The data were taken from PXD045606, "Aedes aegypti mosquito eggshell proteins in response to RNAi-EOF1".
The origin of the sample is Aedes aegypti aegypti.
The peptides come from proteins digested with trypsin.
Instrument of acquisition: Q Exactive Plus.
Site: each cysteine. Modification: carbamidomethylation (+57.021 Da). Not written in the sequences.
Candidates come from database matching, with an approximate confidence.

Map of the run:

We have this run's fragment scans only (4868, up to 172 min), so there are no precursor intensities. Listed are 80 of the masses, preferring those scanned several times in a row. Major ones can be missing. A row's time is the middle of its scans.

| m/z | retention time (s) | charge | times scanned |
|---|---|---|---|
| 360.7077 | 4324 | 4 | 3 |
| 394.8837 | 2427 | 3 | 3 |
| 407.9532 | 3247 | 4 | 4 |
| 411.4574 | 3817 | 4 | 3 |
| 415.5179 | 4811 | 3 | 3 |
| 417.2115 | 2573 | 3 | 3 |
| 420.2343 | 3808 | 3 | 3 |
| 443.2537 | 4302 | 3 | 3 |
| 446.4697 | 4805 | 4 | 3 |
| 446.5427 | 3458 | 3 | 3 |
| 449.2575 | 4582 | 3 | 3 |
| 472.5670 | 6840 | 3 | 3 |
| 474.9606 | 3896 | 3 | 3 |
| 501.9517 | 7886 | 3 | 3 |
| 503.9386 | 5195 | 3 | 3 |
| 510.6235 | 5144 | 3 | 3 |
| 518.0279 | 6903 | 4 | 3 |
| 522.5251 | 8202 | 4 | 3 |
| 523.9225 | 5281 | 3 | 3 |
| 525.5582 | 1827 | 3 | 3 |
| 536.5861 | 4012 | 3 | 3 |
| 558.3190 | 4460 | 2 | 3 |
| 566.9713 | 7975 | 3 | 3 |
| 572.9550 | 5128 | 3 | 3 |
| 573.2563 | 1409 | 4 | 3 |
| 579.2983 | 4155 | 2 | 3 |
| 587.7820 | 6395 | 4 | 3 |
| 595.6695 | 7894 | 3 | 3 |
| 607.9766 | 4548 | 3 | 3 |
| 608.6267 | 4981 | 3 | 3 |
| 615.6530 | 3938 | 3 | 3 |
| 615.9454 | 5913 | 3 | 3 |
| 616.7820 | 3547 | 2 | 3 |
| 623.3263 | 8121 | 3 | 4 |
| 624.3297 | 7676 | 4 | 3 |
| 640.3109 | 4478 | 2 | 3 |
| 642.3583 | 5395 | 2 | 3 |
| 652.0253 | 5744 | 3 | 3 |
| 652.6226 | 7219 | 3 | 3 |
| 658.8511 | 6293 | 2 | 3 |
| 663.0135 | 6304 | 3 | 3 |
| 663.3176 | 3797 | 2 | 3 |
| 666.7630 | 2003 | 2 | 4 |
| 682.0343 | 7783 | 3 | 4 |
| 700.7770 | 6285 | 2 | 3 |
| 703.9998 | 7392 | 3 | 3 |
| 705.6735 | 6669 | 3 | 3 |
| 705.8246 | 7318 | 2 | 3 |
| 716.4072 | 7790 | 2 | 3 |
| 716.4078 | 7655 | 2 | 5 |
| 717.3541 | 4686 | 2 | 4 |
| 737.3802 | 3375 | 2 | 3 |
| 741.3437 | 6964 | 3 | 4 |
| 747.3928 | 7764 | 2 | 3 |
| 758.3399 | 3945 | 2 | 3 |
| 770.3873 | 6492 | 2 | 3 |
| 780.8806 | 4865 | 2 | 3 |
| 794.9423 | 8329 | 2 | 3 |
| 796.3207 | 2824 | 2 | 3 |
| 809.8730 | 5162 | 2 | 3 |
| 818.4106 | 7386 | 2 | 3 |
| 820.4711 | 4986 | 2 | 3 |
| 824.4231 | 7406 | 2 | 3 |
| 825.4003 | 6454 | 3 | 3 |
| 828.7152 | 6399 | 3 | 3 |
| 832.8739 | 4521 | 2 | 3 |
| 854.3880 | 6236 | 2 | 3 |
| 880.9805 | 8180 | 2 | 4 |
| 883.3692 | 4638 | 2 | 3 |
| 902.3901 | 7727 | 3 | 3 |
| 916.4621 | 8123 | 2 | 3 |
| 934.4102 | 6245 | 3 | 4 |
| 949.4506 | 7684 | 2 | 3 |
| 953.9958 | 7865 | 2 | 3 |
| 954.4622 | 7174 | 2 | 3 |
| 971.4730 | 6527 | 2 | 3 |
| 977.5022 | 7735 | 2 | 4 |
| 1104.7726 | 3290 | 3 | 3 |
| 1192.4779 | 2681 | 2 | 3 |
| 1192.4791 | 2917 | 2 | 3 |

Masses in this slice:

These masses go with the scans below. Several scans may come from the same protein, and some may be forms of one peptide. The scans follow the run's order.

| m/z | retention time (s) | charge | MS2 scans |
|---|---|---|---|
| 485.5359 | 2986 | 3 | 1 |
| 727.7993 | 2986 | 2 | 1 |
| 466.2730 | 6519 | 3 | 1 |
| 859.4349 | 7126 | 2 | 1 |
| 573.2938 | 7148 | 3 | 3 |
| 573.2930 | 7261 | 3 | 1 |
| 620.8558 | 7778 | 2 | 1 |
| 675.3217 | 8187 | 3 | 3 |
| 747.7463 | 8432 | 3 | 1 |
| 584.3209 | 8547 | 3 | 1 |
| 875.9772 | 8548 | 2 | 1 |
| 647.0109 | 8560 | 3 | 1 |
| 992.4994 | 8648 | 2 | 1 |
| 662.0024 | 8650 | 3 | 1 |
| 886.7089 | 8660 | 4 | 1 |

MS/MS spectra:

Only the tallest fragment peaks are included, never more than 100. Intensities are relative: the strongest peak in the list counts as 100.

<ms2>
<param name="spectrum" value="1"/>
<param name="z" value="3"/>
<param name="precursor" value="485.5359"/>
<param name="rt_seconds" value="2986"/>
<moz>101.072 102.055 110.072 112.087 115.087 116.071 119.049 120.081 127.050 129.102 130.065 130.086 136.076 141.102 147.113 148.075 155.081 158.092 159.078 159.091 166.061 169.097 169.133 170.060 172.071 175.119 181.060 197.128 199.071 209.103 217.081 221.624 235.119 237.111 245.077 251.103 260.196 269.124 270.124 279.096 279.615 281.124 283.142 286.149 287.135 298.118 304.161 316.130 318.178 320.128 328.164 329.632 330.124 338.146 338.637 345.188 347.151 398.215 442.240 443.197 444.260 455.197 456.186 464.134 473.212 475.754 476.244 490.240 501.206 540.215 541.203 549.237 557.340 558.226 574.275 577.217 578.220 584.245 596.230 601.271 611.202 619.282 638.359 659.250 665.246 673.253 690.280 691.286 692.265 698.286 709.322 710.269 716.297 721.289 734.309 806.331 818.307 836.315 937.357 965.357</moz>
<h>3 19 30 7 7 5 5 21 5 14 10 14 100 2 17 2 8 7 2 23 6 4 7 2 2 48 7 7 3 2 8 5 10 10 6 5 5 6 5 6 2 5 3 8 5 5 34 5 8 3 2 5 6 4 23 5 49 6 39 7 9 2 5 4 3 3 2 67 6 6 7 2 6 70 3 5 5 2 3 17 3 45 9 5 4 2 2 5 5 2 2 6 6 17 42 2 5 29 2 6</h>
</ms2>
Possible identities:
  GNRDDYDEWER [secure]
Protein: Glucose-methanol-choline oxidoreductase N-terminal domain-containing protein (110679627, A0A6I8U312)
Marked peaks:
- y1, 175.119
- y2, 304.161
- y3, 490.240
- y4, 619.282
- y5, 734.309
- b2, 172.071
- b4, 443.197
- b5, 558.226
- b5²⁺, 279.615
- b6, 721.289
- b7, 836.315
- b8, 965.357
- y1-NH3, 158.092
- y2-H2O, 286.149
- y2-NH3, 287.135
- y3-NH3, 473.212
- y3-NH3²⁺, 237.111
- y4-H2O, 601.271
- y5-H2O, 716.297
- y10-H2O²⁺, 690.280
- b5-H2O, 540.215
- b5-NH3, 541.203
- b7-H2O, 818.307
- a8, 937.357
- internal DE-CO, 217.081
- internal DE, 245.077
- internal DY-CO, 251.103
- internal DY, 279.096
- internal EW-H2O, 298.118
- internal EW, 316.130
- internal NRDD, 501.206
- imm E, 102.055
- imm R-NH3, 112.087
- imm Y, 136.076
- imm W, 159.091

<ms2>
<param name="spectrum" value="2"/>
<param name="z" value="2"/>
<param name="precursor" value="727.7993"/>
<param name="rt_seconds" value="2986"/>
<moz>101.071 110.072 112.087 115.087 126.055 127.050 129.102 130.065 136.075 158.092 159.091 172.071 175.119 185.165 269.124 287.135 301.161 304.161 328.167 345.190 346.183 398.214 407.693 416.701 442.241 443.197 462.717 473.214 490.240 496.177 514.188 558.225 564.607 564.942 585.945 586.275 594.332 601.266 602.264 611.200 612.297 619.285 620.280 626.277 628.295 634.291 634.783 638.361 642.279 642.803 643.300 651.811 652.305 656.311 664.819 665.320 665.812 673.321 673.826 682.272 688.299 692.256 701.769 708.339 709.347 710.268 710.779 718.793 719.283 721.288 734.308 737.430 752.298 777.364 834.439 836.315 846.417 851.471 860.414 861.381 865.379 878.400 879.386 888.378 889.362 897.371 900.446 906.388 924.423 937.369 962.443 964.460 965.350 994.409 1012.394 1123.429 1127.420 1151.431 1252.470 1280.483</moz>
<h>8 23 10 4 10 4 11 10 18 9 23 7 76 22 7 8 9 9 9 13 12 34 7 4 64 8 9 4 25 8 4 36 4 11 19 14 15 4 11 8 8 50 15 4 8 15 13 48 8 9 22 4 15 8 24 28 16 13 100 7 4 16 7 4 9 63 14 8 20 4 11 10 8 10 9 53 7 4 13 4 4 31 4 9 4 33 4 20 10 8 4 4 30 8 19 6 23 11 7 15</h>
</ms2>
The same neutral mass as scan 1, at another charge and at about the same time. Shared peaks include that scan's b6, b7, b8, y1, y2, y3, y4 and y5.
Possible identities:
  GNRDDYDEWER [secure]
Protein: Glucose-methanol-choline oxidoreductase N-terminal domain-containing protein (110679627, A0A6I8U312)
Marked peaks:
- y1, 175.119
- y2, 304.161
- y3, 490.240
- y4, 619.285
- y5, 734.308
- y6, 897.371
- y7, 1012.394
- y8, 1127.420
- b2, 172.071
- b3, 328.167
- b4, 443.197
- b5, 558.225
- b6, 721.288
- b7, 836.315
- b8, 965.350
- b9, 1151.431
- b10, 1280.483
- y1-NH3, 158.092
- y2-NH3, 287.135
- y3-NH3, 473.214
- y4-H2O, 601.266
- y4-NH3, 602.264
- parent-H2O²⁺, 718.793
- parent-NH3²⁺, 719.283
- imm R-NH3, 112.087
- imm Y, 136.075
- imm W, 159.091

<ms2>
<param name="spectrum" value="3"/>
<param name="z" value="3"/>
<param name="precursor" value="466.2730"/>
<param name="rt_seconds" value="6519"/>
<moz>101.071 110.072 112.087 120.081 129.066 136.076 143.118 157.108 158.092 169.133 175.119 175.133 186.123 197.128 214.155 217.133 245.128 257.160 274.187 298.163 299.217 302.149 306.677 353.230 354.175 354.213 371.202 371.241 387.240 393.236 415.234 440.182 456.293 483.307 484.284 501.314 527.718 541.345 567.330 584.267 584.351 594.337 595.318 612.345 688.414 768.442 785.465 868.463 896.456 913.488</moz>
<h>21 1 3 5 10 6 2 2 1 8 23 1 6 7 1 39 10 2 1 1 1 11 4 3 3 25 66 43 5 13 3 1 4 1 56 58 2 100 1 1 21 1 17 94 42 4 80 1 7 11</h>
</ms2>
Possible identities:
  RVDLQPFGIPVR [secure]
Protein: Glucose-methanol-choline oxidoreductase N-terminal domain-containing protein (110679627, A0A6I8U312)
Marked peaks:
- y1, 175.119
- y2, 274.187
- y3, 371.241
- y3²⁺, 186.123
- y5, 541.345
- y6, 688.414
- y7, 785.465
- y7²⁺, 393.236
- b3, 371.202
- b4, 484.284
- b5, 612.345
- b5²⁺, 306.677
- b8, 913.488
- y1-H2O, 157.108
- y1-NH3, 158.092
- y2-NH3, 257.160
- y3-H2O, 353.230
- y3-NH3, 354.213
- y7-NH3, 768.442
- b2-NH3²⁺, 120.081
- b3-NH3, 354.175
- b5-H2O, 594.337
- b5-NH3, 595.318
- b5-NH3²⁺, 298.163
- b8-NH3, 896.456
- a4, 456.293
- a5, 584.351
- internal PV-CO, 169.133
- internal PV, 197.128
- internal PF-CO, 217.133
- internal PF, 245.128
- internal PFG, 302.149
- internal PFGI, 415.234
- imm Q, 101.071
- imm R-NH3, 112.087

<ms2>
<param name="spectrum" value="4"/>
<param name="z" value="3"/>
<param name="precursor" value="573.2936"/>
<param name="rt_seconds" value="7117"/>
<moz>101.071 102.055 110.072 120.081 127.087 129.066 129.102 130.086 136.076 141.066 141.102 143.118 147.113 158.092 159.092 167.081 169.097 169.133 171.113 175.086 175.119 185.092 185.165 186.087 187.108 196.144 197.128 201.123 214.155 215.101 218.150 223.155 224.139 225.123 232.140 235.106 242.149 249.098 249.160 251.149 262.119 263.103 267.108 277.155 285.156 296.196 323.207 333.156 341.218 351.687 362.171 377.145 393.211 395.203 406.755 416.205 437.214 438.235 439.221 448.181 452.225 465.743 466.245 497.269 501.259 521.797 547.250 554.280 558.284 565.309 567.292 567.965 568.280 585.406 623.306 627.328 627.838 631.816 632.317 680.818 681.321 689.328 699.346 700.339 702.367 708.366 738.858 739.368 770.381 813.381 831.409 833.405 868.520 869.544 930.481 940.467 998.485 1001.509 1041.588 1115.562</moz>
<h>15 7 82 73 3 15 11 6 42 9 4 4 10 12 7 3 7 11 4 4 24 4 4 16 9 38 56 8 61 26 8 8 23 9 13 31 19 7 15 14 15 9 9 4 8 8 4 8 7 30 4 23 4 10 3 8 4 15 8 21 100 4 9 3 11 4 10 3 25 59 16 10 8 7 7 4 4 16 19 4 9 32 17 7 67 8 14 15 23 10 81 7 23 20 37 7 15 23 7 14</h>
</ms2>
Possible identities:
  QLVDFNAVEHIGYGR [secure]
Protein: Glucose-methanol-choline oxidoreductase N-terminal domain-containing protein (110679627, A0A6I8U312)
Marked peaks:
- y1, 175.119
- y2, 232.140
- y3, 395.203
- y4, 452.225
- y5, 565.309
- y6, 702.367
- y6²⁺, 351.687
- y7, 831.409
- y7²⁺, 416.205
- y8, 930.481
- y8²⁺, 465.743
- y9, 1001.509
- y9²⁺, 501.259
- y10, 1115.562
- y10²⁺, 558.284
- y11²⁺, 631.816
- y12²⁺, 689.328
- y13²⁺, 738.858
- b2, 242.149
- b3, 341.218
- y1-NH3, 158.092
- y11-NH3²⁺, 623.306
- y12-NH3²⁺, 680.818
- b2-H2O, 224.139
- b2-NH3, 225.123
- b3-H2O, 323.207
- b4-H2O, 438.235
- b4-NH3, 439.221
- b6-H2O, 699.346
- b7-H2O, 770.381
- b9-H2O, 998.485
- b10-H2O²⁺, 568.280
- a1, 101.071
- a2, 214.155
- parent-H2O³⁺, 567.292
- internal AV-CO, 143.118
- internal AV, 171.113
- internal NA, 186.087
- internal VD-CO, 187.108
- internal VD, 215.101
- internal HI-CO, 223.155
- internal DF-CO, 235.106
- internal EH-H2O, 249.098
- internal HI, 251.149
- internal FN, 262.119
- internal DF, 263.103
- internal EH, 267.108
- internal NAV, 285.156
- internal FNA, 333.156
- internal VDF, 362.171
- internal DFN, 377.145
- internal AVEH, 437.214
- internal DFNA, 448.181
- imm E, 102.055
- imm H, 110.072
- imm F, 120.081
- imm Y, 136.076
- y11²⁺+i, 632.317

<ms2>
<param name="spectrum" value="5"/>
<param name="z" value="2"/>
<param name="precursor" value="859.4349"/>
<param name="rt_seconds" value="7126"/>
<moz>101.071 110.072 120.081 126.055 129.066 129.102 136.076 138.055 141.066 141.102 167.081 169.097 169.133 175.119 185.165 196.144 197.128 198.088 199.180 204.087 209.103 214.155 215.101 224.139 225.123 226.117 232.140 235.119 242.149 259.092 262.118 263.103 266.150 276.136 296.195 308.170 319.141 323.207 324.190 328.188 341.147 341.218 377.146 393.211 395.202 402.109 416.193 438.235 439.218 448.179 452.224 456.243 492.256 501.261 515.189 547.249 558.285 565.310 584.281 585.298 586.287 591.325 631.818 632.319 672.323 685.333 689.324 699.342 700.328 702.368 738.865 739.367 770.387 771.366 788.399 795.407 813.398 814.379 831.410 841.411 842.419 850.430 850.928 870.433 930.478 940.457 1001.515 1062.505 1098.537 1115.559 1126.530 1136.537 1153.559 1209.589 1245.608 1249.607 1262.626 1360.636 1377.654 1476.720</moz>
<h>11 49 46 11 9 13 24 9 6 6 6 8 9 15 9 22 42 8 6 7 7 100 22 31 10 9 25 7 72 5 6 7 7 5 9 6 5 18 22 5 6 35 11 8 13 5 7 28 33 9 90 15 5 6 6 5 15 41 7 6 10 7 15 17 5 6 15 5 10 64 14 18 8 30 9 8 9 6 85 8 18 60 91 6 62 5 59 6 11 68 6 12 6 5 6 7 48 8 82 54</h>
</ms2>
Same neutral mass as scan 4, in a different charge state and at about the same time. Shared peaks include that scan's y8, y9, y9²⁺, y10, y10²⁺, y11²⁺, y12²⁺ and y13²⁺.
Possible identities:
  QLVDFNAVEHIGYGR [secure]
Protein: Glucose-methanol-choline oxidoreductase N-terminal domain-containing protein (110679627, A0A6I8U312)
Marked peaks:
- y1, 175.119
- y2, 232.140
- y3, 395.202
- y4, 452.224
- y5, 565.310
- y6, 702.368
- y7, 831.410
- y8, 930.478
- y9, 1001.515
- y9²⁺, 501.261
- y10, 1115.559
- y10²⁺, 558.285
- y11, 1262.626
- y11²⁺, 631.818
- y12, 1377.654
- y12²⁺, 689.324
- y13, 1476.720
- y13²⁺, 738.865
- y14²⁺, 795.407
- b2, 242.149
- b3, 341.218
- b4, 456.243
- b7, 788.399
- b10, 1153.559
- y7-H2O, 813.398
- y7-NH3, 814.379
- y9-H2O²⁺, 492.256
- y10-NH3, 1098.537
- y11-NH3, 1245.608
- y12-NH3, 1360.636
- b2-H2O, 224.139
- b2-NH3, 225.123
- b3-H2O, 323.207
- b3-NH3, 324.190
- b4-H2O, 438.235
- b4-NH3, 439.218
- b5-H2O, 585.298
- b5-NH3, 586.287
- b6-H2O, 699.342
- b6-NH3, 700.328
- b7-H2O, 770.387
- b7-NH3, 771.366
- b8-NH3, 870.433
- b10-NH3, 1136.537
- a1, 101.071
- a2, 214.155
- parent-H2O²⁺, 850.430
- parent-NH3²⁺, 850.928
- internal VD, 215.101
- internal FN, 262.118
- internal DF, 263.103
- internal HIG, 308.170
- internal LVD, 328.188
- internal DFN, 377.146
- internal DFNA, 448.179
- imm H, 110.072
- imm F, 120.081
- imm Y, 136.076
- y11²⁺+i, 632.319
- y13²⁺+i, 739.367

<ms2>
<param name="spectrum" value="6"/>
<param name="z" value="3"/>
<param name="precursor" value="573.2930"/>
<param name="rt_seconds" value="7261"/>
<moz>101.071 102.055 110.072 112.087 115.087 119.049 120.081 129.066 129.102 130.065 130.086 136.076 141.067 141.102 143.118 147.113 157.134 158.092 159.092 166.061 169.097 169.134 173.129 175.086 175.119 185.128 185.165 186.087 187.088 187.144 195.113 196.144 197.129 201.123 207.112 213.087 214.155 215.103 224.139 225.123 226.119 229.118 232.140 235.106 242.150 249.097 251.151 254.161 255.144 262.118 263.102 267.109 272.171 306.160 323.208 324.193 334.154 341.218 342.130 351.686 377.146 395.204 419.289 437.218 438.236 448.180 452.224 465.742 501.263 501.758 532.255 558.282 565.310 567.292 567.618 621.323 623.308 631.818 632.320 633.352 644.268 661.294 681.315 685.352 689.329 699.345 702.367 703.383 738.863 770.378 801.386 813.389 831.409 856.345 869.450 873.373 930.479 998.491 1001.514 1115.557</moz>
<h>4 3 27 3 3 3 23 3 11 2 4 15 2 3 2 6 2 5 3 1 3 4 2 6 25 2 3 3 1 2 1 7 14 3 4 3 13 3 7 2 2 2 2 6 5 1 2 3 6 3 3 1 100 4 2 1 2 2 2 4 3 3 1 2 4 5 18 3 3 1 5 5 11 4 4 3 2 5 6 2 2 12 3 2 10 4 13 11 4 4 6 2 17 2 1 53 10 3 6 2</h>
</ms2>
The same precursor as scan 4, but 2 min later. Recurring here: that scan's y8²⁺, y9, y9²⁺, y10, y10²⁺, y11²⁺, y12²⁺ and y13²⁺.
Possible identities:
  QLVDFNAVEHIGYGR [secure]
Protein: Glucose-methanol-choline oxidoreductase N-terminal domain-containing protein (110679627, A0A6I8U312)
Marked peaks:
- y1, 175.119
- y2, 232.140
- y3, 395.204
- y4, 452.224
- y5, 565.310
- y6, 702.367
- y6²⁺, 351.686
- y7, 831.409
- y8, 930.479
- y8²⁺, 465.742
- y9, 1001.514
- y9²⁺, 501.263
- y10, 1115.557
- y10²⁺, 558.282
- y11²⁺, 631.818
- y12²⁺, 689.329
- y13²⁺, 738.863
- b2, 242.150
- b3, 341.218
- y1-NH3, 158.092
- y11-NH3²⁺, 623.308
- b2-H2O, 224.139
- b2-NH3, 225.123
- b3-H2O, 323.208
- b3-NH3, 324.193
- b4-H2O, 438.236
- b6-H2O, 699.345
- b7-H2O, 770.378
- b8-H2O, 869.450
- b9-H2O, 998.491
- a1, 101.071
- a2, 214.155
- parent-H2O³⁺, 567.292
- parent-NH3³⁺, 567.618
- internal NA, 186.087
- internal VE-CO, 201.123
- internal VD, 215.103
- internal VE, 229.118
- internal DF-CO, 235.106
- internal EH-H2O, 249.097
- internal HI, 251.151
- internal FN, 262.118
- internal DF, 263.102
- internal EH, 267.109
- internal DFN, 377.146
- internal DFNA, 448.180
- imm E, 102.055
- imm H, 110.072
- imm R-NH3, 112.087
- imm F, 120.081
- imm Y, 136.076
- internal NA+i, 187.088
- y11²⁺+i, 632.320

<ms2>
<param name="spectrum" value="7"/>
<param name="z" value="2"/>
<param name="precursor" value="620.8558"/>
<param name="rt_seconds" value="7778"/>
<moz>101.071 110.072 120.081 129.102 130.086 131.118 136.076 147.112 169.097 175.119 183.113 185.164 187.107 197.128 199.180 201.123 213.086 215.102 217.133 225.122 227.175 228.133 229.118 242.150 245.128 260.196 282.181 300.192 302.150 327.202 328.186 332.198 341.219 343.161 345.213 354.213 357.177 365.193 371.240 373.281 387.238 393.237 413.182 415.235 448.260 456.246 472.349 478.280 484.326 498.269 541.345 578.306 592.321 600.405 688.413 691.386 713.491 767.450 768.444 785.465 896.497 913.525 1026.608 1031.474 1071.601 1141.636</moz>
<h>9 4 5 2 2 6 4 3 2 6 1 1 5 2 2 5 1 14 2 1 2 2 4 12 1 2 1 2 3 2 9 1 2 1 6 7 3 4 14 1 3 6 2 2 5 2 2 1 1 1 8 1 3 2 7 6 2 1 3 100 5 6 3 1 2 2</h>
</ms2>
Compared with scan 3, this peptide measures about 156.10 Da lighter. Recurring here: scan 3's y1, y3, y5, y6, y7 and y7²⁺. Moved by the same mass: scan 3's b3 to 215.102 (b2 here), b4 to 328.186 (b3 here), b5 to 456.246 (b4 here).
Possible identities:
  VDLQPFGIPVR [secure]
Protein: Glucose-methanol-choline oxidoreductase N-terminal domain-containing protein (110679627, A0A6I8U312)
Marked peaks:
- y1, 175.119
- y3, 371.240
- y4, 484.326
- y5, 541.345
- y6, 688.413
- y7, 785.465
- y7²⁺, 393.237
- y8, 913.525
- y9, 1026.608
- y10, 1141.636
- b2, 215.102
- b3, 328.186
- b4, 456.246
- y3-NH3, 354.213
- y7-NH3, 768.444
- y8-NH3, 896.497
- a2, 187.107
- a3, 300.192
- internal PV, 197.128
- internal DL-CO, 201.123
- internal PF-CO, 217.133
- internal DL, 229.118
- internal LQ, 242.150
- internal PF, 245.128
- internal PFG, 302.150
- internal DLQ, 357.177
- internal PFGI, 415.235
- imm Q, 101.071
- imm F, 120.081
Looks chimeric with: INHINVVDDQLQVLLK [z=3] - y1 147.112, b2 228.133, y2 260.196, b3 365.193, y3 373.281, y4 472.349, b4 478.280, b5 592.321, y5 600.405, b6 691.386, y6 713.491, y9 1071.601

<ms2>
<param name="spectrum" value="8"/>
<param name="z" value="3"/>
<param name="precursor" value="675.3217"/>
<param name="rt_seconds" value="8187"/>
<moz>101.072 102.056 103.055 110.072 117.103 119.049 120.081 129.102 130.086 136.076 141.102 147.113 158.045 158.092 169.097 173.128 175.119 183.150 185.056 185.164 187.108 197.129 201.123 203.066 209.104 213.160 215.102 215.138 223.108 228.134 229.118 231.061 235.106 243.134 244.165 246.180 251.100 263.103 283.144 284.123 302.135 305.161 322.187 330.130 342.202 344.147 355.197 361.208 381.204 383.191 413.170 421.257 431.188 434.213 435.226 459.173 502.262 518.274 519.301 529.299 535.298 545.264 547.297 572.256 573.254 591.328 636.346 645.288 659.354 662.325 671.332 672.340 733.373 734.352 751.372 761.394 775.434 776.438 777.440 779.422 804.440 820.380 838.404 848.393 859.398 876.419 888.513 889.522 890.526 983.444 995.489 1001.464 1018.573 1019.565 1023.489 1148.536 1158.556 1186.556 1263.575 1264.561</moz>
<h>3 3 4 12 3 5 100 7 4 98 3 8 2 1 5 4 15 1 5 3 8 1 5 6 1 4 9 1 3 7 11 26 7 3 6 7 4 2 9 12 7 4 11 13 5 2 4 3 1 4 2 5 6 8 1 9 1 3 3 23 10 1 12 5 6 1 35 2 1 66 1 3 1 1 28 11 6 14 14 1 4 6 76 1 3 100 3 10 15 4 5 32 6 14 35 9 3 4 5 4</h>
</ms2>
Possible identities:
  RGGYLDVDFYSDTNVFR [secure]
Protein: Glucose-methanol-choline oxidoreductase N-terminal domain-containing protein (110679627, A0A6I8U312)
Marked peaks:
- y1, 175.119
- y2, 322.187
- y3, 421.257
- y4, 535.298
- y5, 636.346
- y6, 751.372
- y7, 838.404
- y8, 1001.464
- y9, 1148.536
- b4, 434.213
- b5, 547.297
- b6, 662.325
- b7, 761.394
- b7²⁺, 381.204
- b8, 876.419
- b9, 1023.489
- b10, 1186.556
- y1-NH3, 158.092
- y2-NH3, 305.161
- y4-NH3, 518.274
- y6-NH3, 734.352
- b8-NH3, 859.398
- a5, 519.301
- a9, 995.489
- a10, 1158.556
- internal SD-H2O, 185.056
- internal DV-CO, 187.108
- internal LD-CO, 201.123
- internal SD, 203.066
- internal DV, 215.102
- internal YS-CO, 223.108
- internal LD, 229.118
- internal DF-CO, 235.106
- internal YS, 251.100
- internal DF, 263.103
- imm F, 120.081
- imm Y, 136.076
Looks chimeric with: DDVELVFPADVK [z=2] - y1 147.113, b2 231.061, y2 246.180, b3 330.130, y3 361.208, b4 459.173, y5 529.299, b5 572.256, y7 775.434, y8 888.513

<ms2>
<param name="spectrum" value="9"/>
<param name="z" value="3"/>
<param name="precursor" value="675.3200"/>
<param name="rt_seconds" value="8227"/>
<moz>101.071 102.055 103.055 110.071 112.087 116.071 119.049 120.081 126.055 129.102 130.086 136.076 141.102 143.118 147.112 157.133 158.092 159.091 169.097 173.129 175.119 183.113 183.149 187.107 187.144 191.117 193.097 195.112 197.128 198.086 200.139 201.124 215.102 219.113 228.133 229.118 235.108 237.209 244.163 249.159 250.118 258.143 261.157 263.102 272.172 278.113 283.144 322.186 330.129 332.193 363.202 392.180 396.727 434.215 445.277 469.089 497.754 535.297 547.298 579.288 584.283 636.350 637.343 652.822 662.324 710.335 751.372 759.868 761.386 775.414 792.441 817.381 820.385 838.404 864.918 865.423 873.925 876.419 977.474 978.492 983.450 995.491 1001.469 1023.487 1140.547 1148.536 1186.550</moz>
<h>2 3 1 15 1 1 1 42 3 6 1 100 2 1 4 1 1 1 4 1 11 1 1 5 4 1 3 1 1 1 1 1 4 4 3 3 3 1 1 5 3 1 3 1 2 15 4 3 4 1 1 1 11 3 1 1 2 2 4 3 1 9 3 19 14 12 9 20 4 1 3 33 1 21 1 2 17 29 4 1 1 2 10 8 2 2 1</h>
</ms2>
Same precursor as scan 8. The peaks in common include that scan's y1, y2, y4, y5, y6, y7, y8 and y9.
Possible identities:
  RGGYLDVDFYSDTNVFR [secure]
Protein: Glucose-methanol-choline oxidoreductase N-terminal domain-containing protein (110679627, A0A6I8U312)
Marked peaks:
- y1, 175.119
- y2, 322.186
- y4, 535.297
- y5, 636.350
- y6, 751.372
- y7, 838.404
- y8, 1001.469
- y9, 1148.536
- b4, 434.215
- b5, 547.298
- b6, 662.324
- b7, 761.386
- b8, 876.419
- b9, 1023.487
- b10, 1186.550
- y1-NH3, 158.092
- y8-H2O, 983.450
- a9, 995.491
- internal DV-CO, 187.107
- internal LD-CO, 201.124
- internal DV, 215.102
- internal LD, 229.118
- internal DF-CO, 235.108
- internal DF, 263.102
- internal GGY, 278.113
- internal DVD, 330.129
- internal YLD, 392.180
- imm R-NH3, 112.087
- imm F, 120.081
- imm Y, 136.076

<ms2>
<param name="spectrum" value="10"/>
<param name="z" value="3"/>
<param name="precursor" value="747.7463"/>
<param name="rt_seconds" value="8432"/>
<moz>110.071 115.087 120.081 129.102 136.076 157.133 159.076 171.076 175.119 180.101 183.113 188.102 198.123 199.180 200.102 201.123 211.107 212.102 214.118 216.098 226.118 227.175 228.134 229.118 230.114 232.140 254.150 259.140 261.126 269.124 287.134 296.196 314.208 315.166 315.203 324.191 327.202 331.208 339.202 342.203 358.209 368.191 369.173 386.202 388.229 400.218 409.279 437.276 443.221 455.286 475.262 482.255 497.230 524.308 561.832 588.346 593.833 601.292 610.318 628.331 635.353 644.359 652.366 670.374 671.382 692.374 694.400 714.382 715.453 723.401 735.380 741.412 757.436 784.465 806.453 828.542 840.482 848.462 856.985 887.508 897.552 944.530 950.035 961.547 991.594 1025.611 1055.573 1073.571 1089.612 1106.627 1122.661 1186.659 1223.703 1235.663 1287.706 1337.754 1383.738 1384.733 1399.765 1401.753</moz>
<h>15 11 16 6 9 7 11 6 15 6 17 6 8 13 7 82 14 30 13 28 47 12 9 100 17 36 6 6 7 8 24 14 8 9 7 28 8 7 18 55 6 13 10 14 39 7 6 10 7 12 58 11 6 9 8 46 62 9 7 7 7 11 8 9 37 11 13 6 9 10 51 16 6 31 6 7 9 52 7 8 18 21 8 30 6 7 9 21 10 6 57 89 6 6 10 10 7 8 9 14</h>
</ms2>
Possible identities:
  EVILSAGAVNTPQLLM[+15.9949]LSGVGR [secure]
Protein: Glucose-methanol-choline oxidoreductase N-terminal domain-containing protein (110679627, A0A6I8U312)
Marked peaks:
- y1, 175.119
- y2, 232.140
- y3, 331.208
- y4, 388.229
- y5, 475.262
- y6, 588.346
- y7, 735.380
- y7²⁺, 368.191
- y8, 848.462
- y9, 961.547
- y10, 1089.612
- y11, 1186.659
- y11²⁺, 593.833
- y12, 1287.706
- y12²⁺, 644.359
- y13, 1401.753
- b2, 229.118
- b3, 342.203
- b4, 455.286
- b7, 670.374
- b8, 741.412
- b9, 840.482
- b11, 1055.573
- y7-CH4SO, 671.382
- y8-CH4SO, 784.465
- y9-CH4SO, 897.552
- y9-NH3, 944.530
- y10-CH4SO, 1025.611
- y11-CH4SO, 1122.661
- y11-CH4SO²⁺, 561.832
- y12-CH4SO, 1223.703
- y12-H2O²⁺, 635.353
- y13-CH4SO, 1337.754
- y13-H2O, 1383.738
- y13-NH3, 1384.733
- y13-H2O²⁺, 692.374
- b2-H2O, 211.107
- b3-H2O, 324.191
- b4-H2O, 437.276
- b5-H2O, 524.308
- b7-H2O, 652.366
- b8-H2O, 723.401
- a2, 201.123
- a3, 314.208
- internal SA, 159.076
- internal NT-CO, 188.102
- internal PQ-CO, 198.123
- internal IL-CO, 199.180
- internal AGA, 200.102
- internal VN, 214.118
- internal NT, 216.098
- internal PQ, 226.118
- internal IL, 227.175
- internal GAV, 228.134
- internal LM[+15.9949], 261.126
- internal SAGA, 287.134
- internal VNT, 315.166
- internal PQL, 339.202
- internal AVNT, 386.202

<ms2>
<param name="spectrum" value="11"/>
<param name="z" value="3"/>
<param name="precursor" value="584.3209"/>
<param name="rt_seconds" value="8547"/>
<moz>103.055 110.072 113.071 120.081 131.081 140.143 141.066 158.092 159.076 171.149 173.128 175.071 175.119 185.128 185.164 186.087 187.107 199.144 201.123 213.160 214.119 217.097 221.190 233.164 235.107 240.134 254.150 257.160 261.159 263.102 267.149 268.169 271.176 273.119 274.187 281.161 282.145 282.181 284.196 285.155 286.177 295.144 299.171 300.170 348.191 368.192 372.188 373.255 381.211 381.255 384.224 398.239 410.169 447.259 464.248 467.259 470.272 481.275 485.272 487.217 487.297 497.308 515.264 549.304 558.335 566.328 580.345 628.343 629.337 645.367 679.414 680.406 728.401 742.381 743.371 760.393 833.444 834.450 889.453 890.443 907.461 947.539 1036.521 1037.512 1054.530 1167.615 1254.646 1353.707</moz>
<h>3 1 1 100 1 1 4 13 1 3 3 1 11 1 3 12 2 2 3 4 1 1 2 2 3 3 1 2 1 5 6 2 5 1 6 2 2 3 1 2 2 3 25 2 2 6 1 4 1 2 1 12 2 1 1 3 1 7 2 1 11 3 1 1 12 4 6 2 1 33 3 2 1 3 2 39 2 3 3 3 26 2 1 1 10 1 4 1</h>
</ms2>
Possible identities:
  NALVVSLFFDSANVVR [secure]
Protein: Glucose-methanol-choline oxidoreductase N-terminal domain-containing protein (110679627, A0A6I8U312)
Marked peaks:
- y1, 175.119
- y2, 274.187
- y3, 373.255
- y4, 487.297
- y5, 558.335
- y6, 645.367
- y7, 760.393
- y8, 907.461
- y9, 1054.530
- y10, 1167.615
- y11, 1254.646
- y12, 1353.707
- b2, 186.087
- b3, 299.171
- b4, 398.239
- b5, 497.308
- y2-NH3, 257.160
- y4-NH3, 470.272
- y6-NH3, 628.343
- y7-H2O, 742.381
- y7-NH3, 743.371
- y7-NH3²⁺, 372.188
- y8-H2O, 889.453
- y8-NH3, 890.443
- y9-H2O, 1036.521
- y9-NH3, 1037.512
- b3-H2O, 281.161
- b3-NH3, 282.145
- b4-NH3, 381.211
- b6-H2O, 566.328
- b7-H2O, 679.414
- a2, 158.092
- a3, 271.176
- internal SA-CO, 131.081
- internal SA-H2O, 141.066
- internal SA, 159.076
- internal VV-CO, 171.149
- internal SL-CO, 173.128
- internal AL, 185.128
- internal LV-CO, 185.164
- internal VS, 187.107
- internal VV, 199.144
- internal SL, 201.123
- internal LV, 213.160
- internal NV, 214.119
- internal LF-CO, 233.164
- internal FD-CO, 235.107
- internal LF, 261.159
- internal FD, 263.102
- internal FF-CO, 267.149
- internal SAN, 273.119
- internal ALV, 284.196
- internal ANV, 285.155
- internal VVS, 286.177
- internal FF, 295.144
- internal SLF, 348.191
- internal ANVV, 384.224
- internal FFD, 410.169
- internal VSLF, 447.259
- imm F, 120.081

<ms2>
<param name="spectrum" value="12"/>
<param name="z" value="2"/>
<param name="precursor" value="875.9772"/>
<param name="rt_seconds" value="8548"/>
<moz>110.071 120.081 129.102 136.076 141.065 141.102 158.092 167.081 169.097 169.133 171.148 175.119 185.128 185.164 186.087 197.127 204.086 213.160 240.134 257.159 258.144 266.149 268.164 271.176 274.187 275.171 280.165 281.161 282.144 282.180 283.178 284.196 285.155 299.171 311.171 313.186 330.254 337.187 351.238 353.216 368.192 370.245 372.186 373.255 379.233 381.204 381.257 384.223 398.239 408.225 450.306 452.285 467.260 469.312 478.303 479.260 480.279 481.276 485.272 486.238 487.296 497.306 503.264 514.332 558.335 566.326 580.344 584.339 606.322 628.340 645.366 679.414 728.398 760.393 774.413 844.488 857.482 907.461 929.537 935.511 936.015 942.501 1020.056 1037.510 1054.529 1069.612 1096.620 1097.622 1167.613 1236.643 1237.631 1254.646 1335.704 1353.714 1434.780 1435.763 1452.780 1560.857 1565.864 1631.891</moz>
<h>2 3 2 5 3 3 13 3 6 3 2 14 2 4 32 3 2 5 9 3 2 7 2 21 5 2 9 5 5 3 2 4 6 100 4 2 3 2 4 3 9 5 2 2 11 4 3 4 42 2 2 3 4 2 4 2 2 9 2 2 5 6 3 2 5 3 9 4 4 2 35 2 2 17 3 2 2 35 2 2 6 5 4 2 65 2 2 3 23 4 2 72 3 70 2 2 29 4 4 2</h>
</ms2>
The same neutral mass as scan 11, in a different charge state and at about the same time. Shared peaks include scan 11's y5, y6, y7, y8, y9, y10, y11 and y12.
Possible identities:
  NALVVSLFFDSANVVR [secure]
Protein: Glucose-methanol-choline oxidoreductase N-terminal domain-containing protein (110679627, A0A6I8U312)
Marked peaks:
- y1, 175.119
- y2, 274.187
- y3, 373.255
- y4, 487.296
- y5, 558.335
- y6, 645.366
- y7, 760.393
- y8, 907.461
- y9, 1054.529
- y10, 1167.613
- y11, 1254.646
- y12, 1353.714
- y13, 1452.780
- y14, 1565.864
- b2, 186.087
- b3, 299.171
- b4, 398.239
- b5, 497.306
- b6, 584.339
- b8, 844.488
- y2-NH3, 257.159
- y6-NH3, 628.340
- y9-NH3, 1037.510
- y11-H2O, 1236.643
- y12-H2O, 1335.704
- y13-H2O, 1434.780
- y13-NH3, 1435.763
- b3-H2O, 281.161
- b3-NH3, 282.144
- b5-NH3, 480.279
- b6-H2O, 566.326
- b7-H2O, 679.414
- a2, 158.092
- a3, 271.176
- a4, 370.245
- a5, 469.312
- internal AL, 185.128
- internal LV-CO, 185.164
- internal LV, 213.160
- internal ALV, 284.196
- internal ANV, 285.155
- internal NVV, 313.186
- internal SANV, 372.186
- internal ANVV, 384.223
- internal LFF, 408.225
- imm F, 120.081

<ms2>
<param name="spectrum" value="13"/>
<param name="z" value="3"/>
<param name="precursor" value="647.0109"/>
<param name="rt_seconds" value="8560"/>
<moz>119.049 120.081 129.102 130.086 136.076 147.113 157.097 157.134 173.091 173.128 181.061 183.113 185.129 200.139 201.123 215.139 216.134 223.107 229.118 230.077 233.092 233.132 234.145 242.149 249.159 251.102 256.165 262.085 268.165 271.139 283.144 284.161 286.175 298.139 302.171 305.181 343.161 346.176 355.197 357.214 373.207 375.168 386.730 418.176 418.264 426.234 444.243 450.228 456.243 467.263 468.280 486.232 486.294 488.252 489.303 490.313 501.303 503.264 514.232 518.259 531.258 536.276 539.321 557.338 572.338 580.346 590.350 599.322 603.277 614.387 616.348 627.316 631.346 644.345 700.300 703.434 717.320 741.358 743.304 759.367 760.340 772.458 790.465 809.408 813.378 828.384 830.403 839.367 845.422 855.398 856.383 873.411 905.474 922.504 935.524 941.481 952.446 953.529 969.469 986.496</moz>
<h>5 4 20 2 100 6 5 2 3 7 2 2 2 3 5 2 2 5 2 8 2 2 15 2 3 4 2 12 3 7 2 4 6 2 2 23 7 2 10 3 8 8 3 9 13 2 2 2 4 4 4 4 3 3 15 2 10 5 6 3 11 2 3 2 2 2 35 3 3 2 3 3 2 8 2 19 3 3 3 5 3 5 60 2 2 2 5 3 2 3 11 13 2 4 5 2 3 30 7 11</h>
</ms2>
Possible identities:
  GVNM[+15.9949]IIDNLYSLTAIASK [secure]
Protein: Glucose-methanol-choline oxidoreductase N-terminal domain-containing protein (110679627, A0A6I8U312)
Marked peaks:
- y1, 147.113
- y2, 234.145
- y3, 305.181
- y4, 418.264
- y5, 489.303
- y6, 590.350
- y7, 703.434
- y8, 790.465
- y9, 953.529
- b2, 157.097
- b3, 271.139
- b4, 418.176
- b5, 531.258
- b6, 644.345
- b7, 759.367
- b8, 873.411
- b9, 986.496
- y1-NH3, 130.086
- y2-H2O, 216.134
- y4-NH3²⁺, 201.123
- y6-H2O, 572.338
- y8-H2O, 772.458
- y8-H2O²⁺, 386.730
- y9-H2O, 935.524
- b5-CH4SO, 467.263
- b5-NH3, 514.232
- b6-CH4SO, 580.346
- b6-NH3, 627.316
- b7-H2O, 741.358
- b8-CH4SO, 809.408
- b8-H2O, 855.398
- b8-NH3, 856.383
- b9-CH4SO, 922.504
- b9-NH3, 969.469
- a2, 129.102
- a5, 503.264
- a6, 616.348
- a8, 845.422
- internal AI-CO, 157.134
- internal TA, 173.091
- internal AI, 185.129
- internal LT, 215.139
- internal YS-CO, 223.107
- internal ID, 229.118
- internal DN, 230.077
- internal YS-H2O, 233.092
- internal YS, 251.102
- internal AIA, 256.165
- internal NM[+15.9949], 262.085
- internal LTA-H2O, 268.165
- internal SLT-H2O, 284.161
- internal LTA, 286.175
- internal SLT, 302.171
- internal IDN, 343.161
- internal TAIA, 357.214
- internal SLTA, 373.207
- internal NM[+15.9949]I, 375.168
- internal IIDN, 456.243
- internal NM[+15.9949]II, 488.252
- imm Y, 136.076

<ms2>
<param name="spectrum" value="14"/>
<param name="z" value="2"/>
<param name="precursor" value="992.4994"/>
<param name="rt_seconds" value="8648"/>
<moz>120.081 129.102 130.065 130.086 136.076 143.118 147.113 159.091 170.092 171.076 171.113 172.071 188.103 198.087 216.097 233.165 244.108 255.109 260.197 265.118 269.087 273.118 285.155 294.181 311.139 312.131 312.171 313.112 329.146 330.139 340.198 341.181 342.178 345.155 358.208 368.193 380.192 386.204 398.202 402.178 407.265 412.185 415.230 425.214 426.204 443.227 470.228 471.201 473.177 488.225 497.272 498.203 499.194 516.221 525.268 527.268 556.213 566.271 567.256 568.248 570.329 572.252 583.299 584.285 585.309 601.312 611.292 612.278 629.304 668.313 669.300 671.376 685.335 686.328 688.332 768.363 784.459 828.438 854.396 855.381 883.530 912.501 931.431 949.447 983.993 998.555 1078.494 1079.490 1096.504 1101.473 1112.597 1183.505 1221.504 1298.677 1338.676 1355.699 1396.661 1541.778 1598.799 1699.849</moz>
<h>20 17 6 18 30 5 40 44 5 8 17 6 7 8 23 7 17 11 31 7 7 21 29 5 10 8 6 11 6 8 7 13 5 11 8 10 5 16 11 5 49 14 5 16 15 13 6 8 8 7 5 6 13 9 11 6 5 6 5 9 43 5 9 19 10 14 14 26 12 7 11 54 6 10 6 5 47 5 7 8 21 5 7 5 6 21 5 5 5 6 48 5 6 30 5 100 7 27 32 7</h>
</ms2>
Possible identities:
  LGNTGWGWNDVLTYFIK [secure]
Protein: Glucose-methanol-choline oxidoreductase N-terminal domain-containing protein (110679627, A0A6I8U312)
Marked peaks:
- y1, 147.113
- y2, 260.197
- y3, 407.265
- y4, 570.329
- y5, 671.376
- y6, 784.459
- y7, 883.530
- y8, 998.555
- y9, 1112.597
- y10, 1298.677
- y11, 1355.699
- y12, 1541.778
- y13, 1598.799
- y14, 1699.849
- b2, 171.113
- b3, 285.155
- b4, 386.204
- b5, 443.227
- b6, 629.304
- b7, 686.328
- b10, 1101.473
- y1-H2O, 129.102
- y1-NH3, 130.086
- y11-NH3, 1338.676
- b4-H2O, 368.193
- b5-H2O, 425.214
- b6-H2O, 611.292
- b6-NH3, 612.278
- b7-H2O, 668.313
- b7-NH3, 669.300
- b8-H2O, 854.396
- b8-NH3, 855.381
- b13-H2O, 1396.661
- a2, 143.118
- a4, 358.208
- a5, 415.230
- a6, 601.312
- parent-NH3²⁺, 983.993
- internal GN, 172.071
- internal NT-CO, 188.103
- internal NT-H2O, 198.087
- internal NT, 216.097
- internal GW, 244.108
- internal GNT-H2O, 255.109
- internal TY, 265.118
- internal GNT, 273.118
- internal YF, 311.139
- internal NDV, 329.146
- internal GNTG, 330.139
- internal TGW, 345.155
- internal TGWG, 402.178
- internal TYF, 412.185
- internal GWND, 473.177
- internal LTYF, 525.268
- imm F, 120.081
- imm Y, 136.076
- imm W, 159.091

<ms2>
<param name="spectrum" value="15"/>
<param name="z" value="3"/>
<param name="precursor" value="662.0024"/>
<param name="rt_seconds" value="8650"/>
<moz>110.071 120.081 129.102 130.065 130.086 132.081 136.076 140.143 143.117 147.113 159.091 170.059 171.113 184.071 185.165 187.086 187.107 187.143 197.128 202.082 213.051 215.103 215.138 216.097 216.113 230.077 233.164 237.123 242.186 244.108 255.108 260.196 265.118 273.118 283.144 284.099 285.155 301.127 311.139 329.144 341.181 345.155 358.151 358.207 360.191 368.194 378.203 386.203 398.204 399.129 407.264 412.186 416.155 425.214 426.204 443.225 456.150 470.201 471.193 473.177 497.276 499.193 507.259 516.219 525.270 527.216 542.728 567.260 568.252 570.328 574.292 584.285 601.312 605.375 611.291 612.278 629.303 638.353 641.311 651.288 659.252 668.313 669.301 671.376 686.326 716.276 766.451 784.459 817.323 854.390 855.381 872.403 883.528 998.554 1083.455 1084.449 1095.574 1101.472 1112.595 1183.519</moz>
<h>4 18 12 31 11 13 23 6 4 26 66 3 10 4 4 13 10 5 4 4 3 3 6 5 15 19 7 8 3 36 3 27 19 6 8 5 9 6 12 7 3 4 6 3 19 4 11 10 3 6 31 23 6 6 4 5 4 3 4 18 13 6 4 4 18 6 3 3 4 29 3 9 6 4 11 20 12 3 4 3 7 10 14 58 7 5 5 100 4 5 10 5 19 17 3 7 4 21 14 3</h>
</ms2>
The same neutral mass as scan 14, at another charge and at about the same time. Shared peaks include that scan's y2, y3, y4, y5, y6, y7, y8 and y9.
Possible identities:
  LGNTGWGWNDVLTYFIK [secure]
Protein: Glucose-methanol-choline oxidoreductase N-terminal domain-containing protein (110679627, A0A6I8U312)
Marked peaks:
- y1, 147.113
- y2, 260.196
- y3, 407.264
- y4, 570.328
- y5, 671.376
- y6, 784.459
- y7, 883.528
- y8, 998.554
- y9, 1112.595
- b2, 171.113
- b3, 285.155
- b4, 386.203
- b5, 443.225
- b6, 629.303
- b7, 686.326
- b8, 872.403
- b10, 1101.472
- y1-H2O, 129.102
- y1-NH3, 130.086
- y2-H2O, 242.186
- y6-H2O, 766.451
- y9-NH3, 1095.574
- b4-H2O, 368.194
- b5-H2O, 425.214
- b6-H2O, 611.291
- b6-NH3, 612.278
- b7-H2O, 668.313
- b7-NH3, 669.301
- b8-H2O, 854.390
- b8-NH3, 855.381
- b10-H2O, 1083.455
- b10-NH3, 1084.449
- b11-NH3, 1183.519
- a2, 143.117
- a4, 358.207
- a6, 601.312
- internal DV-CO, 187.107
- internal LT-CO, 187.143
- internal LT-H2O, 197.128
- internal ND-CO, 202.082
- internal DV, 215.103
- internal LT, 215.138
- internal NT, 216.097
- internal GW-CO, 216.113
- internal ND, 230.077
- internal TY-CO, 237.123
- internal GW, 244.108
- internal GNT-H2O, 255.108
- internal TY, 265.118
- internal GNT, 273.118
- internal YF-CO, 283.144
- internal WN, 301.127
- internal YF, 311.139
- internal NDV, 329.144
- internal TGW, 345.155
- internal GWN, 358.151
- internal LTY-H2O, 360.191
- internal LTY, 378.203
- internal TYF, 412.186
- internal WND, 416.155
- internal GWND, 473.177
- internal LTYF, 525.270
- imm F, 120.081
- imm Y, 136.076
- imm W, 159.091

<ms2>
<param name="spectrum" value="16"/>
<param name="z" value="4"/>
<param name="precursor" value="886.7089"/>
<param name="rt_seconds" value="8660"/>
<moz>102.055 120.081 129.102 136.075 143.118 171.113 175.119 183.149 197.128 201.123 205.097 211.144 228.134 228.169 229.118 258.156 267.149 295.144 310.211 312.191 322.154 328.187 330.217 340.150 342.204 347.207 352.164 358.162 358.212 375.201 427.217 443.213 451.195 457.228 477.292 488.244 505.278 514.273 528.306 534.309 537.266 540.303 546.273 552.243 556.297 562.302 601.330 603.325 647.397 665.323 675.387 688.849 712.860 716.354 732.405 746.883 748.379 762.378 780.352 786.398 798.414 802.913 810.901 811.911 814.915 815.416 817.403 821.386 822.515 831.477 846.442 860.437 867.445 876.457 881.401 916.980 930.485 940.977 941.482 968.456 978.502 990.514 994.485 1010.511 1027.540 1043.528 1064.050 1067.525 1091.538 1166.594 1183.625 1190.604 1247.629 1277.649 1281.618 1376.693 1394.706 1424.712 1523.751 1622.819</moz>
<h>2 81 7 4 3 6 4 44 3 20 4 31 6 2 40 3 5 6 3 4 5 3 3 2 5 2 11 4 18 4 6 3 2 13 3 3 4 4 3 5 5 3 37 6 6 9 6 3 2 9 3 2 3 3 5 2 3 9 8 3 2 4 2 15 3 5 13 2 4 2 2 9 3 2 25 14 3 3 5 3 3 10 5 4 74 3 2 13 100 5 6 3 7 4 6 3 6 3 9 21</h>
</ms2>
Possible identities:
  VELDVGGNLQDHVFVPIFFGLGVPITDITEM[+15.9949]R [secure]
Protein: Glucose-methanol-choline oxidoreductase N-terminal domain-containing protein (110679627, A0A6I8U312)
Marked peaks:
- y1, 175.119
- y2, 322.154
- y3, 451.195
- y4, 552.243
- y5, 665.323
- y6, 780.352
- y7, 881.401
- y8, 994.485
- y9, 1091.538
- y9²⁺, 546.273
- y10, 1190.604
- y11, 1247.629
- b2, 229.118
- b3, 342.204
- b4, 457.228
- b5, 556.297
- b13²⁺, 688.849
- b14, 1523.751
- b14²⁺, 762.378
- b15, 1622.819
- b15²⁺, 811.911
- b16²⁺, 860.437
- b17²⁺, 916.980
- b18²⁺, 990.514
- b19²⁺, 1064.050
- y2-CH4SO, 258.156
- y4-CH4SO, 488.244
- y5-CH4SO, 601.330
- y6-CH4SO, 716.354
- y7-CH4SO, 817.403
- y8-CH4SO, 930.485
- y9-CH4SO, 1027.540
- y9-CH4SO²⁺, 514.273
- y9-H2O²⁺, 537.266
- y11-CH4SO, 1183.625
- b15-H2O²⁺, 802.913
- a2, 201.123
- a5, 528.306
- internal GL-CO, 143.118
- internal GL, 171.113
- internal PI-CO, 183.149
- internal VP, 197.128
- internal FG, 205.097
- internal PI, 211.144
- internal NL, 228.134
- internal FF-CO, 267.149
- internal FF, 295.144
- internal VPI, 310.211
- internal PIT, 312.191
- internal LDV, 328.187
- internal ELD-H2O, 340.150
- internal FFG, 352.164
- internal ELD, 358.162
- internal PIF, 358.212
- internal FGLG, 375.201
- internal PITD, 427.217
- internal PIFF, 505.278
- internal PITDI, 540.303
- internal PIFFG, 562.302
- internal PIFFGL, 675.387
- imm E, 102.055
- imm F, 120.081

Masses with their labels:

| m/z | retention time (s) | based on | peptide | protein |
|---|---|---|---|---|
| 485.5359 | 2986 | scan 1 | GNRDDYDEWER | Glucose-methanol-choline oxidoreductase N-terminal domain-containing protein (A0A6I8U312) |
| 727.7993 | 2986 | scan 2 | GNRDDYDEWER | Glucose-methanol-choline oxidoreductase N-terminal domain-containing protein (A0A6I8U312) |
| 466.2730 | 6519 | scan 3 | RVDLQPFGIPVR | Glucose-methanol-choline oxidoreductase N-terminal domain-containing protein (A0A6I8U312) |
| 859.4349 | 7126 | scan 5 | QLVDFNAVEHIGYGR | Glucose-methanol-choline oxidoreductase N-terminal domain-containing protein (A0A6I8U312) |
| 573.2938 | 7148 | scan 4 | QLVDFNAVEHIGYGR | Glucose-methanol-choline oxidoreductase N-terminal domain-containing protein (A0A6I8U312) |
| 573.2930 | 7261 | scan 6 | QLVDFNAVEHIGYGR | Glucose-methanol-choline oxidoreductase N-terminal domain-containing protein (A0A6I8U312) |
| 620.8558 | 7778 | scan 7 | VDLQPFGIPVR | Glucose-methanol-choline oxidoreductase N-terminal domain-containing protein (A0A6I8U312) |
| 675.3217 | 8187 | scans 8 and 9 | RGGYLDVDFYSDTNVFR | Glucose-methanol-choline oxidoreductase N-terminal domain-containing protein (A0A6I8U312) |
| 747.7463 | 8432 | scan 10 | EVILSAGAVNTPQLLM[+15.9949]LSGVGR | Glucose-methanol-choline oxidoreductase N-terminal domain-containing protein (A0A6I8U312) |
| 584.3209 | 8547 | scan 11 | NALVVSLFFDSANVVR | Glucose-methanol-choline oxidoreductase N-terminal domain-containing protein (A0A6I8U312) |
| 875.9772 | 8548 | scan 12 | NALVVSLFFDSANVVR | Glucose-methanol-choline oxidoreductase N-terminal domain-containing protein (A0A6I8U312) |
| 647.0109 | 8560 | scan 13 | GVNM[+15.9949]IIDNLYSLTAIASK | Glucose-methanol-choline oxidoreductase N-terminal domain-containing protein (A0A6I8U312) |
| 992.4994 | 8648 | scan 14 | LGNTGWGWNDVLTYFIK | Glucose-methanol-choline oxidoreductase N-terminal domain-containing protein (A0A6I8U312) |
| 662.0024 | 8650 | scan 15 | LGNTGWGWNDVLTYFIK | Glucose-methanol-choline oxidoreductase N-terminal domain-containing protein (A0A6I8U312) |
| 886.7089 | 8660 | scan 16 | VELDVGGNLQDHVFVPIFFGLGVPITDITEM[+15.9949]R | Glucose-methanol-choline oxidoreductase N-terminal domain-containing protein (A0A6I8U312) |

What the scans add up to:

- Scans 1, 2, 3, 4, 5, 6, 7, 8, 9, 10, 11, 12, 13, 14, 15 and 16: 10 peptides of Glucose-methanol-choline oxidoreductase N-terminal domain-containing protein (110679627, A0A6I8U312). These scans cover residues 48-75, 95-111, 125-139 and 171-270 of its 515 residues.